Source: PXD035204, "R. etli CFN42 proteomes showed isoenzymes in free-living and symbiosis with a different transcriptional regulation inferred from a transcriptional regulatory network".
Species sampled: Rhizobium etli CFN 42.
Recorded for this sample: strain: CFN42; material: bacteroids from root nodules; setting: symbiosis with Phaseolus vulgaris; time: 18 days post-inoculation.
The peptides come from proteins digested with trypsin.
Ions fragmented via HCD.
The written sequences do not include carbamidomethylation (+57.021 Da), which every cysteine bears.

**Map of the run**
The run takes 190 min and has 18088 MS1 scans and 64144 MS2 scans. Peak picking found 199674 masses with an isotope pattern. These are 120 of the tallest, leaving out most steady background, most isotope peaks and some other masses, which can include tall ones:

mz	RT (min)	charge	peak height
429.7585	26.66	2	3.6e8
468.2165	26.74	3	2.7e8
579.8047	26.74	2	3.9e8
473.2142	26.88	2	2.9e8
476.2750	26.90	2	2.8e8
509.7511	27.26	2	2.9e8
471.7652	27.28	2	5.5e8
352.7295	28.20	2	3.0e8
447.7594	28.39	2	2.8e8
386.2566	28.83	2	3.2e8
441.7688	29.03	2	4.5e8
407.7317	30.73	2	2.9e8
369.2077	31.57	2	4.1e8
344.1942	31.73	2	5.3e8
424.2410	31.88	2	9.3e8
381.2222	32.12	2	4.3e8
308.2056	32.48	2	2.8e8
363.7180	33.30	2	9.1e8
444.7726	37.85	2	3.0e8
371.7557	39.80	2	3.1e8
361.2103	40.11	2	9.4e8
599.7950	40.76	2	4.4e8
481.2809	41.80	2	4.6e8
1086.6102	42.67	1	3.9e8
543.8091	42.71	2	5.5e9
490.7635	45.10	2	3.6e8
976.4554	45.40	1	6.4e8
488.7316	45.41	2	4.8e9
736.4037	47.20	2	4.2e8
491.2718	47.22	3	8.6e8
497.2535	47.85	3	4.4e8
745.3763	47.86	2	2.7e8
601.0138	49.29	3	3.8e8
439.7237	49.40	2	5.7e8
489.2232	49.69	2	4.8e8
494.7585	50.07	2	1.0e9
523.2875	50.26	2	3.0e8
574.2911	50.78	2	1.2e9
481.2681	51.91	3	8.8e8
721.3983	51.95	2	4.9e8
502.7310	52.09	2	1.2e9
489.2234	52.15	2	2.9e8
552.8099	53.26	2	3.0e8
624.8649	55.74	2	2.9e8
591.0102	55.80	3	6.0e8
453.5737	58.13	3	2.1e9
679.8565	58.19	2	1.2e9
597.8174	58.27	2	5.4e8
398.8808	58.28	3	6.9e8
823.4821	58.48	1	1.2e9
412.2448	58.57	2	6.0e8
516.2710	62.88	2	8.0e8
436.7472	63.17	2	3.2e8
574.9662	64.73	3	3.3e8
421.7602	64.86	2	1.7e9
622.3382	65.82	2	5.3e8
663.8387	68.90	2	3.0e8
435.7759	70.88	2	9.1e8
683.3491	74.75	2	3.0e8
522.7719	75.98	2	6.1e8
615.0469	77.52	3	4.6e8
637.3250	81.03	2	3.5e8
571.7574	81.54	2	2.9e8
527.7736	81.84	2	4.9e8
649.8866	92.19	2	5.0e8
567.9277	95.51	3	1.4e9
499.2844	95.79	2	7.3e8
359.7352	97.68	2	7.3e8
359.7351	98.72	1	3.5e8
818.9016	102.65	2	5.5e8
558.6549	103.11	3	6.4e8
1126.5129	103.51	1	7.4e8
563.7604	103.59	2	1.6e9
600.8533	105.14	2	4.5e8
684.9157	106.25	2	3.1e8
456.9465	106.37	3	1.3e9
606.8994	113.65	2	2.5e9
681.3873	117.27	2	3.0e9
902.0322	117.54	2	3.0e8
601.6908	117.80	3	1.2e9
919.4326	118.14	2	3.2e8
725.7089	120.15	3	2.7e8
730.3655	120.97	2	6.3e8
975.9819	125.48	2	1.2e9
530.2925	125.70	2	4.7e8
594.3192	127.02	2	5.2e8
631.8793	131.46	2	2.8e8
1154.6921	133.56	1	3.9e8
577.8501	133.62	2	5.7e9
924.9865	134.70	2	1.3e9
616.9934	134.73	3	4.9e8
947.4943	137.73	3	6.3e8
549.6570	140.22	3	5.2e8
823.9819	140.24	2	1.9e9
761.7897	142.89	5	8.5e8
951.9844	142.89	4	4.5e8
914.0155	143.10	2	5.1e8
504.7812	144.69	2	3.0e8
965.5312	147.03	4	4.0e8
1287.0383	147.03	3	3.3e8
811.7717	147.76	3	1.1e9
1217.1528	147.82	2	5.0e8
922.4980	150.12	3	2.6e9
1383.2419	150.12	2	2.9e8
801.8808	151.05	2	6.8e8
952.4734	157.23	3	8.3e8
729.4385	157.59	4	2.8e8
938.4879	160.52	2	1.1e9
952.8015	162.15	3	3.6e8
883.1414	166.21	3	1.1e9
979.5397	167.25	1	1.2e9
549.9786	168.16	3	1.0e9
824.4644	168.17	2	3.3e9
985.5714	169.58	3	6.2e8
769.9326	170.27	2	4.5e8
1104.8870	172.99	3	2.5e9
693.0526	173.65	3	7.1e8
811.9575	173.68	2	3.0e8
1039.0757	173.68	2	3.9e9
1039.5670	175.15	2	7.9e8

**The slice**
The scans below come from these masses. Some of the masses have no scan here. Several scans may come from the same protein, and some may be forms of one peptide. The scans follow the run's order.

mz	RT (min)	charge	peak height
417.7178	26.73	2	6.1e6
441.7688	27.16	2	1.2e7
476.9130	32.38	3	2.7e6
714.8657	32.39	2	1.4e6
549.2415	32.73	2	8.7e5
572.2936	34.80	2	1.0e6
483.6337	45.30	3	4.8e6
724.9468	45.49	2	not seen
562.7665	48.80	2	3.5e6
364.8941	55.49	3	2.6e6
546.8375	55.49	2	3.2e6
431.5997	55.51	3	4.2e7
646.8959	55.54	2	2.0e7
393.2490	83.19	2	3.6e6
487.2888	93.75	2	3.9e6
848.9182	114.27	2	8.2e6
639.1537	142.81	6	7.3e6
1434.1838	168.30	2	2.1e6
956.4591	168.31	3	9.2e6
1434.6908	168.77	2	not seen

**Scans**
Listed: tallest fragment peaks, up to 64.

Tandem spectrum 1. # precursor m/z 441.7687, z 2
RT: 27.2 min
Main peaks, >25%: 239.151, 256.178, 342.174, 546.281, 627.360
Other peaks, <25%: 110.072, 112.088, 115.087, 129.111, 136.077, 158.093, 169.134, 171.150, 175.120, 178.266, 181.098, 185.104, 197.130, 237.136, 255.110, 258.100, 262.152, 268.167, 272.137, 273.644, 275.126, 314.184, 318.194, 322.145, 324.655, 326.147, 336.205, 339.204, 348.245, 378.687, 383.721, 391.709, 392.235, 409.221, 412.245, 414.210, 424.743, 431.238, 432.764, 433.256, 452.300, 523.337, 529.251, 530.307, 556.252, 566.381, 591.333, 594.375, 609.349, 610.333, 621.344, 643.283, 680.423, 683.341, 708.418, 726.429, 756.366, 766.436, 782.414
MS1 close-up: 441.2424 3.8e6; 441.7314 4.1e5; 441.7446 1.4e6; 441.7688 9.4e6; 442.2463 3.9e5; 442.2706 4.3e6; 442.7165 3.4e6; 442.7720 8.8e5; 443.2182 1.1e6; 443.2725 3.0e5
Fragment annotation: 175.120 y(1), 431.238 y(4), 530.307 y(5), 627.360 y(6), 314.184 y(6) 2+, 392.235 y(7) 2+, 256.178 b(2), 452.300 b(4), 523.337 b(5), 594.375 b(6), 708.418 b(7), 158.093 y(1)-NH3, 272.137 y(2)-NH3, 414.210 y(4)-NH3, 610.333 y(6)-NH3, 766.436 y(7)-NH3, 383.721 y(7)-NH3 2+, 239.151 b(2)-NH3, 336.205 b(3)-NH3, 566.381 a(6), 680.423 a(7), 432.764 prec-H2O 2+, 433.256 prec-NH3 2+, 169.134 internal-PV-CO, 197.130 internal-PV, 268.167 internal-PVA, 339.204 internal-PVAA, 112.088 Imm-R-NH3
Call: VRPVAANR (prob. 0.99)
Source protein: Outer membrane protein, OmpA family (RHE_CH02417, Q2K7J1)

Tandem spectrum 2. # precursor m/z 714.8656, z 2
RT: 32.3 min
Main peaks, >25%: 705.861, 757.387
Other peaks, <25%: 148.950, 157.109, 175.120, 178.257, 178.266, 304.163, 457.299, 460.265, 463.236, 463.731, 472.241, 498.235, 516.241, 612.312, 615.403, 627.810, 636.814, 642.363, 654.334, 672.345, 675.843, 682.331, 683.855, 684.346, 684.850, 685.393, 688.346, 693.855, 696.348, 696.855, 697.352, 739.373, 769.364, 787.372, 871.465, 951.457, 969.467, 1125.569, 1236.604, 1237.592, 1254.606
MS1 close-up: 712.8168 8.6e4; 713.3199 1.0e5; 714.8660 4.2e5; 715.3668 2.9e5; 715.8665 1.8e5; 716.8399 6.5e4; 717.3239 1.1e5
Fragment annotation: 175.120 y(1), 304.163 y(2), 460.265 y(3), 672.345 y(5), 787.372 y(6), 472.241 y(7) 2+, 642.363 b(6), 757.387 b(7), 969.467 b(9), 1125.569 b(10), 1254.606 b(11), 627.810 b(11) 2+, 157.109 y(1)-H2O, 654.334 y(5)-H2O, 769.364 y(6)-H2O, 463.236 y(7)-H2O 2+, 463.731 y(7)-NH3 2+, 739.373 b(7)-H2O, 951.457 b(9)-H2O, 1236.604 b(11)-H2O, 1237.592 b(11)-NH3, 705.861 prec-H2O 2+, 498.235 internal-PDRE
Call: GIVTDRDPDRER (prob. 0.99)
Source protein: D-amino acid dehydrogenase (dadA, Q2JYL0)

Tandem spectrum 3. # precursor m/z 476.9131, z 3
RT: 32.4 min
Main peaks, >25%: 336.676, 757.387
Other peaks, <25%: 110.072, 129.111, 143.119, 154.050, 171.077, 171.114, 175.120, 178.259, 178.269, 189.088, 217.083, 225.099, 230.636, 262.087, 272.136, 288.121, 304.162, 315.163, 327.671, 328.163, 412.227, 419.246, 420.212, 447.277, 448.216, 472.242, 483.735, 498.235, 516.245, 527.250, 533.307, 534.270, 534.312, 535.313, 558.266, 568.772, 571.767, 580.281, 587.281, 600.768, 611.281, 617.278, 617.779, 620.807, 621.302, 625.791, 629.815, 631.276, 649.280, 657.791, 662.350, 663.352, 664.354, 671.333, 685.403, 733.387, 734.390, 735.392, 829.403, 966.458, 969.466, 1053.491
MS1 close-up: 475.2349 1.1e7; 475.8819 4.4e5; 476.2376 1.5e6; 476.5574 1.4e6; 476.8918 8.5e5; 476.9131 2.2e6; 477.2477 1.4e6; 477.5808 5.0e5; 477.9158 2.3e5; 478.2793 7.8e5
Same neutral mass as scan 2, in a different charge state and at about the same time. Recurring here: scan 2's b(7), b(9), y(1), y(2) and y(7) 2+.
Fragment annotation: 175.120 y(1), 304.162 y(2), 230.636 y(3) 2+, 336.676 y(5) 2+, 472.242 y(7) 2+, 580.281 y(9) 2+, 629.815 y(10) 2+, 420.212 y(10) 3+, 171.114 b(2), 757.387 b(7), 969.466 b(9), 558.266 y(4)-NH3, 327.671 y(5)-H2O 2+, 328.163 y(5)-NH3 2+, 571.767 y(9)-NH3 2+, 620.807 y(10)-H2O 2+, 621.302 y(10)-NH3 2+, 143.119 a(2), 189.088 internal-TD-CO, 217.083 internal-TD, 272.136 internal-DR, 498.235 internal-PDRE
Call: GIVTDRDPDRER (prob. 0.99)
Source protein: D-amino acid dehydrogenase (dadA, Q2JYL0)
Likely also present: INM[Oxidation]SHASHDLMR, 3+, precursor 476.56. Ions: 419.246 y(3), 534.270 y(4), 671.333 y(5), 829.403 y(7), 966.458 y(8), 1053.491 y(9)

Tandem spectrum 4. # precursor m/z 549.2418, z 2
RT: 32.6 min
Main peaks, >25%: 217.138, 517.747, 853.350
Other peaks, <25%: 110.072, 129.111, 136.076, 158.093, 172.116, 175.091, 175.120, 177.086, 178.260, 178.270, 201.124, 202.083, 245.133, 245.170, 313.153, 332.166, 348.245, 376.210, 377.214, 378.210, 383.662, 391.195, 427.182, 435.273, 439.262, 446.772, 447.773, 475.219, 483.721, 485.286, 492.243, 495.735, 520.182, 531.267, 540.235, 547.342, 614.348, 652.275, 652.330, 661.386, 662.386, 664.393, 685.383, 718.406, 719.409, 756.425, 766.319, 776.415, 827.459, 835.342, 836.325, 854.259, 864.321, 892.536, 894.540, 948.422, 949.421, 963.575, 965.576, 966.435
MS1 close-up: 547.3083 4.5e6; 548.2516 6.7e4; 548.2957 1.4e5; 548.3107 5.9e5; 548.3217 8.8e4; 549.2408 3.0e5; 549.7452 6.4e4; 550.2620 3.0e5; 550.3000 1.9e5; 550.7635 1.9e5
Fragment annotation: 175.120 y(1), 391.195 y(3), 492.243 y(4), 652.275 y(5), 766.319 y(6), 383.662 y(6) 2+, 853.350 y(7), 427.182 y(7) 2+, 966.435 y(8), 483.721 y(8) 2+, 245.133 b(2), 332.166 b(3), 158.093 y(1)-NH3, 475.219 y(4)-NH3, 835.342 y(7)-H2O, 836.325 y(7)-NH3, 948.422 y(8)-H2O, 217.138 a(2), 540.235 prec-H2O 2+, 201.124 internal-LS, 202.083 internal-SN
Call: MLSNCTSER (prob. 0.99)
Source protein: D-amino acid dehydrogenase (dadA, Q2JYL0)

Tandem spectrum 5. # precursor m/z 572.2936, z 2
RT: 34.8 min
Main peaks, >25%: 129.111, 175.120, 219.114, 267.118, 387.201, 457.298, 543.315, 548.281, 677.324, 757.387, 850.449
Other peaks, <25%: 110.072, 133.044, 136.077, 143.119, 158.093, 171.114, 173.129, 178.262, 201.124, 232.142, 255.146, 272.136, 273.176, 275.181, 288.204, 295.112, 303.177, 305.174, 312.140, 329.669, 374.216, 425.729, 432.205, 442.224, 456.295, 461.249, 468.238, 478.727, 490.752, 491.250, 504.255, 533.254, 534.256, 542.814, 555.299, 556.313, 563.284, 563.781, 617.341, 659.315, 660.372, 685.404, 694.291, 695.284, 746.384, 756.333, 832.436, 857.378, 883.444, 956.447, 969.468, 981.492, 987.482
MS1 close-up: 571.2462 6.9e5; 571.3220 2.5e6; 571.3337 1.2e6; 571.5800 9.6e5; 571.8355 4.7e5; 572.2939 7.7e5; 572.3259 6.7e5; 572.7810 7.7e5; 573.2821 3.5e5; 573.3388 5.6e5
Against scan 2, the neutral mass is about 285.14 Da lighter. Recurring here: that scan's b(7), b(9) and y(1). Moved by the same mass, divided by the ion's charge: that scan's y(5) to 387.201 (y(3) here), y(7) 2+ to 329.669 (y(5) 2+ here).
Fragment annotation: 175.120 y(1), 387.201 y(3), 329.669 y(5) 2+, 171.114 b(2), 757.387 b(7), 969.468 b(9), 158.093 y(1)-NH3, 272.136 y(2)-H2O, 756.333 y(6)-NH3, 857.378 y(7)-NH3, 956.447 y(8)-NH3, 478.727 y(8)-NH3 2+, 143.119 a(2), 563.284 prec-H2O 2+, 563.781 prec-NH3 2+
Call: GIVTDRDPDR (prob. 0.90)
Source protein: D-amino acid dehydrogenase (dadA, Q2JYL0)

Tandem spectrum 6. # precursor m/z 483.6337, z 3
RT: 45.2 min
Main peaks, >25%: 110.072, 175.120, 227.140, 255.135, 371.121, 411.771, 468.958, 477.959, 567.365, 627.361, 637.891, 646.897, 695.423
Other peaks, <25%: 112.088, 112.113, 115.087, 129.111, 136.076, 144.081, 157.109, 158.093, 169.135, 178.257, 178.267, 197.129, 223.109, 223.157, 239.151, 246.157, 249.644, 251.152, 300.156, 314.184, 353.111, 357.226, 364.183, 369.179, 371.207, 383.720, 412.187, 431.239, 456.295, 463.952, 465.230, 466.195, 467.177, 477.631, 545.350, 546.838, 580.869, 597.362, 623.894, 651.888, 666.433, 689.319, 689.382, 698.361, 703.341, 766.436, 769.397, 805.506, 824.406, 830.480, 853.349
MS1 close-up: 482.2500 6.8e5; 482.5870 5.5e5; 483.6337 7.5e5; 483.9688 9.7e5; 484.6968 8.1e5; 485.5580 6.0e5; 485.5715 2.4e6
Compared with scan 1, this peptide measures about 566.36 Da heavier. The peaks in common include that scan's y(1), y(4), y(6) and y(6) 2+.
Fragment annotation: 175.120 y(1), 431.239 y(4), 627.361 y(6), 314.184 y(6) 2+, 546.838 y(10) 2+, 597.362 y(11) 2+, 646.897 y(12) 2+, 357.226 b(3), 567.365 b(5), 666.433 b(6), 411.771 b(7) 2+, 545.350 b(10) 2+, 580.869 b(11) 2+, 637.891 b(12) 2+, 157.109 y(1)-H2O, 158.093 y(1)-NH3, 766.436 y(7)-NH3, 383.720 y(7)-NH3 2+, 239.151 b(2)-NH3, 805.506 b(7)-NH3, 477.631 prec-H2O 3+, 477.959 prec-NH3 3+, 169.135 internal-PV-CO, 197.129 internal-PV, 112.088 Imm-R-NH3
Call: RVTPLVRPVAANR (prob. 0.99)
Source protein: Outer membrane protein, OmpA family (RHE_CH02417, Q2K7J1)

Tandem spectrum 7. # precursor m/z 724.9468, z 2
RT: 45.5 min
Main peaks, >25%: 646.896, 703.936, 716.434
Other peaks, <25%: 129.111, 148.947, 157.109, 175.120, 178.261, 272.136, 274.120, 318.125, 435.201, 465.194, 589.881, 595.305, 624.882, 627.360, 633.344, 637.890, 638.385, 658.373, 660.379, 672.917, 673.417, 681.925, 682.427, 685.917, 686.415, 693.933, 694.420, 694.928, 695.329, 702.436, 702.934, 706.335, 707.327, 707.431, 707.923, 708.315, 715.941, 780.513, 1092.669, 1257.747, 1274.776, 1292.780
Same neutral mass as scan 6, in a different charge state and at about the same time. Shared peaks include scan 6's b(12) 2+, y(1), y(6) and y(12) 2+.
Fragment annotation: 175.120 y(1), 627.360 y(6), 1092.669 y(10), 1292.780 y(12), 646.896 y(12) 2+, 1274.776 b(12), 637.890 b(12) 2+, 157.109 y(1)-H2O, 272.136 y(2)-NH3, 638.385 y(12)-NH3 2+, 1257.747 b(12)-NH3, 715.941 prec-H2O 2+, 716.434 prec-NH3 2+
Call: RVTPLVRPVAANR (prob. 0.90)
Source protein: Outer membrane protein, OmpA family (RHE_CH02417, Q2K7J1)

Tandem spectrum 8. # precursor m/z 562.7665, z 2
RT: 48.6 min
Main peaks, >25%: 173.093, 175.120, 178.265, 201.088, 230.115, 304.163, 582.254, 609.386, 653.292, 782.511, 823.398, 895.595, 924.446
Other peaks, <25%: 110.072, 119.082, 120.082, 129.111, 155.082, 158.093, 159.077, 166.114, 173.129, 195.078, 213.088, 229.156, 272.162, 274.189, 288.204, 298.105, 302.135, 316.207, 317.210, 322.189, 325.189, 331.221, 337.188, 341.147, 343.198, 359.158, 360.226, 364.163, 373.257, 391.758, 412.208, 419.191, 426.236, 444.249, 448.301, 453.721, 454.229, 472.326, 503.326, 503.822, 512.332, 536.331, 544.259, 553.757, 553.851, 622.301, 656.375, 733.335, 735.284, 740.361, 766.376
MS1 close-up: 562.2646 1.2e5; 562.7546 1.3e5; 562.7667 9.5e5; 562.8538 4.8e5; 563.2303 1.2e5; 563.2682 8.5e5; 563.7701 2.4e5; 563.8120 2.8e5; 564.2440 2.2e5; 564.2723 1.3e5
Fragment annotation: 175.120 y(1), 304.163 y(2), 419.191 y(3), 582.254 y(4), 653.292 y(5), 766.376 y(6), 823.398 y(7), 924.446 y(8), 201.088 b(2), 302.135 b(3), 359.158 b(4), 158.093 y(1)-NH3, 453.721 y(8)-H2O 2+, 341.147 b(4)-H2O, 454.229 b(5)-H2O, 173.093 a(2), 553.757 prec-H2O 2+, 159.077 internal-TG, 272.162 internal-TGI, 343.198 internal-TGIA
Call: AETGIAYDER (prob. 0.99)
Source protein: D-amino acid dehydrogenase (dadA, Q2JYL0)

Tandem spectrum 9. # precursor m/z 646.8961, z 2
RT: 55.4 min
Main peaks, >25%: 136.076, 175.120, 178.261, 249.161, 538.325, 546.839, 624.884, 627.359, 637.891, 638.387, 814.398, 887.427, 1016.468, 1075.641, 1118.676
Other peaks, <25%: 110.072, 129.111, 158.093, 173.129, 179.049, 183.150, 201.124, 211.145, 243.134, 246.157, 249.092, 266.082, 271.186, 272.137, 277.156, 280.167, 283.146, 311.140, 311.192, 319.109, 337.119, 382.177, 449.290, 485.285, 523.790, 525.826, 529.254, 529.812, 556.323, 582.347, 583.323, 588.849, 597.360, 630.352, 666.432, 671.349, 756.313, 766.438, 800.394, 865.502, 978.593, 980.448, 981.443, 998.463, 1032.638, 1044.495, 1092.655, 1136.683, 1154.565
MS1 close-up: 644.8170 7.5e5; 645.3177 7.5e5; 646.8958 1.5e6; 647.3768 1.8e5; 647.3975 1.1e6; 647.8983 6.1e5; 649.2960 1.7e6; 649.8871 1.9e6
Relative to scan 7, the neutral mass is about 156.10 Da lighter. Recurring here: scan 7's y(1) and y(6). Shifted by that mass: that scan's b(12) to 1118.676 (b(11) here).
Fragment annotation: 175.120 y(1), 627.359 y(6), 546.839 y(10) 2+, 597.360 y(11) 2+, 201.124 b(2), 666.432 b(6), 1118.676 b(11), 158.093 y(1)-NH3, 272.137 y(2)-NH3, 766.438 y(7)-NH3, 865.502 y(8)-NH3, 978.593 y(9)-NH3, 1075.641 y(10)-NH3, 538.325 y(10)-NH3 2+, 588.849 y(11)-NH3 2+, 280.167 b(3)-H2O, 173.129 a(2), 637.891 prec-H2O 2+, 638.387 prec-NH3 2+, 183.150 internal-PL-CO, 211.145 internal-PL
Call: VTPLVRPVAANR (prob. 0.90)
Source protein: Outer membrane protein, OmpA family (RHE_CH02417, Q2K7J1)

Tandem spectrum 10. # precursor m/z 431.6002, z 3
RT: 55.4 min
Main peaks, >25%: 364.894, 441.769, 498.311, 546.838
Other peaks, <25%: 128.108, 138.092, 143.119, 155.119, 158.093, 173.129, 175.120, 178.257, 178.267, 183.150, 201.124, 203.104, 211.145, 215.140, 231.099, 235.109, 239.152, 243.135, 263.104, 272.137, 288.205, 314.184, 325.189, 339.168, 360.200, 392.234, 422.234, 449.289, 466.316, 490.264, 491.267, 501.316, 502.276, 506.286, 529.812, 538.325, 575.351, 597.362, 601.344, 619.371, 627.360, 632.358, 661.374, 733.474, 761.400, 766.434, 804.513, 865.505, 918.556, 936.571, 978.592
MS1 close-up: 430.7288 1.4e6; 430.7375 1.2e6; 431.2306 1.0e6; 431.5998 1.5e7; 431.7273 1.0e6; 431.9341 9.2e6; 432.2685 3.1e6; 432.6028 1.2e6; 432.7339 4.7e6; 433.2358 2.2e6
The same neutral mass as scan 9, in a different charge state and at about the same time. Shared peaks include scan 9's b(2), y(1), y(6), y(10) 2+ and y(11) 2+.
Fragment annotation: 175.120 y(1), 360.200 y(3), 627.360 y(6), 314.184 y(6) 2+, 392.234 y(7) 2+, 441.769 y(8) 2+, 498.311 y(9) 2+, 546.838 y(10) 2+, 364.894 y(10) 3+, 597.362 y(11) 2+, 201.124 b(2), 158.093 y(1)-NH3, 272.137 y(2)-NH3, 766.434 y(7)-NH3, 865.505 y(8)-NH3, 978.592 y(9)-NH3, 538.325 y(10)-NH3 2+, 173.129 a(2), 183.150 internal-PL-CO, 211.145 internal-PL, 466.316 internal-PLVR
Call: VTPLVRPVAANR (prob. 0.99)
Source protein: Outer membrane protein, OmpA family (RHE_CH02417, Q2K7J1)

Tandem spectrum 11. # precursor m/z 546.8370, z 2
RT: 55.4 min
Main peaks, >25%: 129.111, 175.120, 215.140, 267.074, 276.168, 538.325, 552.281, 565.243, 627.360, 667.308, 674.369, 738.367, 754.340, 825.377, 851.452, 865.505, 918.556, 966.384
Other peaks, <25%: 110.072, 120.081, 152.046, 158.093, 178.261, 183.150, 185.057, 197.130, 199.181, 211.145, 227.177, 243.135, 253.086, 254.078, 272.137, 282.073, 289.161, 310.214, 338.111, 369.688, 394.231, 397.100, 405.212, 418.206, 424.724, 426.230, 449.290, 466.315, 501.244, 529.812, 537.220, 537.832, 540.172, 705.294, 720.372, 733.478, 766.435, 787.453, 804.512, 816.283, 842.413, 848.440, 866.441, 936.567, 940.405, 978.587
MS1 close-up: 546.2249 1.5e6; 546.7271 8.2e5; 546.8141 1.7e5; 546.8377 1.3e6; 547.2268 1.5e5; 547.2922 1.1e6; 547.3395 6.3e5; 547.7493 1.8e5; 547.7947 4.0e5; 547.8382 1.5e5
Compared with scan 9, the neutral mass is about 200.12 Da lighter. Shared peaks include scan 9's y(1) and y(6). Shifted by that mass: scan 9's b(6) to 466.315 (b(4) here), b(11) to 918.556 (b(9) here).
Fragment annotation: 175.120 y(1), 289.161 y(2), 627.360 y(6), 211.145 b(2), 310.214 b(3), 466.315 b(4), 733.478 b(7), 804.512 b(8), 918.556 b(9), 158.093 y(1)-NH3, 272.137 y(2)-NH3, 766.435 y(7)-NH3, 865.505 y(8)-NH3, 978.587 y(9)-NH3, 449.290 b(4)-NH3, 183.150 a(2), 537.832 prec-H2O 2+, 538.325 prec-NH3 2+
Call: PLVRPVAANR (prob. 0.99)
Source protein: Outer membrane protein, OmpA family (RHE_CH02417, Q2K7J1)

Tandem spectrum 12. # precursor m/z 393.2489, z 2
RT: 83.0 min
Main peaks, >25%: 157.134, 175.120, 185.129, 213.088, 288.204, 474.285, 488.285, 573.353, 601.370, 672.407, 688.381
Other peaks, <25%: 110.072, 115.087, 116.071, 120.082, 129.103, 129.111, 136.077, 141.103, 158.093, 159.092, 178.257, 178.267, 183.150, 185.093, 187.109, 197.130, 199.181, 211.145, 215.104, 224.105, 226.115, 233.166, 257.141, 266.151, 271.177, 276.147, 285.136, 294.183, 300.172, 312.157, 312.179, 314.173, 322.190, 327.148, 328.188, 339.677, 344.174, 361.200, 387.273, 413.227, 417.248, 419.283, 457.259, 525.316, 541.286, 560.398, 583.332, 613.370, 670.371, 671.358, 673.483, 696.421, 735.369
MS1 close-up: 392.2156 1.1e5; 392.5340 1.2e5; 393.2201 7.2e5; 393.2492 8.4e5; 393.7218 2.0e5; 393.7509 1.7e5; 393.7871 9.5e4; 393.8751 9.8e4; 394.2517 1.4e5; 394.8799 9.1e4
Fragment annotation: 175.120 y(1), 288.204 y(2), 417.248 y(3), 488.285 y(4), 601.370 y(5), 672.407 y(6), 185.129 b(2), 158.093 y(1)-NH3, 271.177 y(2)-NH3, 157.134 a(2), 314.173 internal-LAE
Call: IALAELR (prob. 0.90); or IAIAELR (prob. 0.05)
Source protein: D-amino acid dehydrogenase (dadA, Q2JYL0)

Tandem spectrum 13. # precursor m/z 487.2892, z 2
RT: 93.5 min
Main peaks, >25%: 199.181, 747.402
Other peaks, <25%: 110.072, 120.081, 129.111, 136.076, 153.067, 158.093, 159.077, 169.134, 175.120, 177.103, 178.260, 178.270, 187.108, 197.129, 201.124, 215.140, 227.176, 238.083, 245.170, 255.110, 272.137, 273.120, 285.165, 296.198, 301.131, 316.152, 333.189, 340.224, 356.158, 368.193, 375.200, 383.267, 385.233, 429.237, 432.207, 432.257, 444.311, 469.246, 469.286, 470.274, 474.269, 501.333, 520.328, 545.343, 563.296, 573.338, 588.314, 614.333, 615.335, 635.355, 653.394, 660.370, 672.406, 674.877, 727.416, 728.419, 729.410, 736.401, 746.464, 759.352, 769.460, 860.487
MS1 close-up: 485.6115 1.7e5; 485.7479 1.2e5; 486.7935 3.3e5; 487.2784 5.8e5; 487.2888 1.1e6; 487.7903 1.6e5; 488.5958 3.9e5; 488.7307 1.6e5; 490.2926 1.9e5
Fragment annotation: 175.120 y(1), 333.189 y(3), 432.257 y(4), 545.343 y(5), 660.370 y(6), 747.402 y(7), 860.487 y(8), 227.176 b(2), 429.237 b(4), 728.419 b(7), 158.093 y(1)-NH3, 296.198 b(3)-H2O, 199.181 a(2), 159.077 internal-SA, 187.108 internal-VS, 201.124 internal-IS, 316.152 internal-ISD
Call: LISDLVSAR (prob. 0.99)
Source protein: D-amino acid dehydrogenase (dadA, Q2JYL0)
Likely also present: GFPVVVAER, 2+, precursor 487.28. Ions: 375.200 y(3), 474.269 y(4), 573.338 y(5), 672.406 y(6), 769.460 y(7)

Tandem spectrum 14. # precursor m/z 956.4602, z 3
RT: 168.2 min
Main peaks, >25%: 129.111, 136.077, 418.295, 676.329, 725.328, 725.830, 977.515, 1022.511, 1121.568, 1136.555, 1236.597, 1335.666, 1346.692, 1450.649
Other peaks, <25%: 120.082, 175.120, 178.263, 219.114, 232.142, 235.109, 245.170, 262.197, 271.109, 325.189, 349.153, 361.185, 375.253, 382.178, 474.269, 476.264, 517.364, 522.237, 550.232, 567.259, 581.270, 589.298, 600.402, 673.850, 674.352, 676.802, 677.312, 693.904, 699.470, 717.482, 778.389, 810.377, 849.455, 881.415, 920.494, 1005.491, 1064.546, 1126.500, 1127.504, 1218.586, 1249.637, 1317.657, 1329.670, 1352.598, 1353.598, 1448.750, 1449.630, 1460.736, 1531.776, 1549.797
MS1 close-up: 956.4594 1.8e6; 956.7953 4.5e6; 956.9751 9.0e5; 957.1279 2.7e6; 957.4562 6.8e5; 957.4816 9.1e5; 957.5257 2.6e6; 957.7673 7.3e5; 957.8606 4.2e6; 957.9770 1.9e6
Fragment annotation: 175.120 y(1), 361.185 y(3), 581.270 y(5), 810.377 y(7), 881.415 y(8), 1126.500 y(10), 1352.598 y(12), 676.802 y(12) 2+, 725.328 y(13) 2+, 136.077 Imm-Y, 725.830 y(13) 2+ 13C, 1127.504 y(10) 13C, 1353.598 y(12) 13C
Call: AESVANVLSDVYGIPPENMATQGYGER (prob. 0.90)
Source protein: Outer membrane protein, OmpA family (RHE_CH02417, Q2K7J1)

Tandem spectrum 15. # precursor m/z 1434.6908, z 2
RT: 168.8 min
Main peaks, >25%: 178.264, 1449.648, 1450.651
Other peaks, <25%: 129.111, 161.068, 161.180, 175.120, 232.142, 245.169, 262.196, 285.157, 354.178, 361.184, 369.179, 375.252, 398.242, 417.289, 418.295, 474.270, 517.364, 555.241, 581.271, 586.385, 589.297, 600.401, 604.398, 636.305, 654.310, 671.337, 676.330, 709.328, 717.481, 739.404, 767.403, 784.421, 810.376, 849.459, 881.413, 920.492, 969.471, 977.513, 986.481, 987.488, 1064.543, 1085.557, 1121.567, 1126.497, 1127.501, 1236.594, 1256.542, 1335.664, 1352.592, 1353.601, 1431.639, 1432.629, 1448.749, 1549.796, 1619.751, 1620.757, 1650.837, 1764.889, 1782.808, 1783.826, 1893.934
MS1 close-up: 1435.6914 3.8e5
Fragment annotation: 175.120 y(1), 361.184 y(3), 581.271 y(5), 709.328 y(6), 810.376 y(7), 881.413 y(8), 1126.497 y(10), 1352.592 y(12), 1449.648 y(13), 1619.751 y(15), 1782.808 y(16), 671.337 b(7), 784.421 b(8), 986.481 b(10), 1085.557 b(11), 1431.639 y(13)-H2O, 1432.629 y(13)-NH3, 369.179 b(4)-H2O, 555.241 b(6)-NH3, 654.310 b(7)-NH3, 285.157 internal-VAN, 398.242 internal-ANVL, 987.488 b(10) 13C, 1127.501 y(10) 13C, 1353.601 y(12) 13C, 1450.651 y(13) 13C, 1620.757 y(15) 13C, 1783.826 y(16) 13C
Call: AESVANVLSDVYGIPPENMATQGYGER via the M+1 peak (prob. 0.99)
Source protein: Outer membrane protein, OmpA family (RHE_CH02417, Q2K7J1)

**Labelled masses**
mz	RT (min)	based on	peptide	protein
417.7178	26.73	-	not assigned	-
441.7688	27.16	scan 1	VRPVAANR	Outer membrane protein, OmpA family (Q2K7J1)
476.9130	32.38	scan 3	GIVTDRDPDRER	dadA
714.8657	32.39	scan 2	GIVTDRDPDRER	dadA
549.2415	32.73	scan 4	MLSNCTSER	dadA
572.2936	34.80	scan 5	GIVTDRDPDR	dadA
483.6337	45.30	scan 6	RVTPLVRPVAANR	Outer membrane protein, OmpA family (Q2K7J1)
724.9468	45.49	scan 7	RVTPLVRPVAANR	Outer membrane protein, OmpA family (Q2K7J1)
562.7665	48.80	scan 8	AETGIAYDER	dadA
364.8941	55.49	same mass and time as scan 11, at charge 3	PLVRPVAANR	Outer membrane protein, OmpA family (Q2K7J1)
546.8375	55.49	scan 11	PLVRPVAANR	Outer membrane protein, OmpA family (Q2K7J1)
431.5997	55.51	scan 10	VTPLVRPVAANR	Outer membrane protein, OmpA family (Q2K7J1)
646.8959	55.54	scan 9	VTPLVRPVAANR	Outer membrane protein, OmpA family (Q2K7J1)
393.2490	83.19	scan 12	IALAELR	dadA
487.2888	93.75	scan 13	LISDLVSAR	dadA
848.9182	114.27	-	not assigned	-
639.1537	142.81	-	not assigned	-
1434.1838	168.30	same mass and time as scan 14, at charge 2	AESVANVLSDVYGIPPENMATQGYGER	Outer membrane protein, OmpA family (Q2K7J1)
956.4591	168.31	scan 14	AESVANVLSDVYGIPPENMATQGYGER	Outer membrane protein, OmpA family (Q2K7J1)
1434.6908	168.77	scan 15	AESVANVLSDVYGIPPENMATQGYGER via the M+1 peak	Outer membrane protein, OmpA family (Q2K7J1)

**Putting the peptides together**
- Scans 1, 6, 7, 9, 10, 11, 14 and 15: 5 peptides of Outer membrane protein, OmpA family (RHE_CH02417, Q2K7J1). These scans cover residues 680-706 and 726-738 of its 738 residues.
- Scans 2, 3, 4, 5, 8, 12 and 13: 6 peptides of D-amino acid dehydrogenase (dadA, Q2JYL0). These scans cover residues 92-100, 117-133, 236-247 and 399-407 of its 422 residues.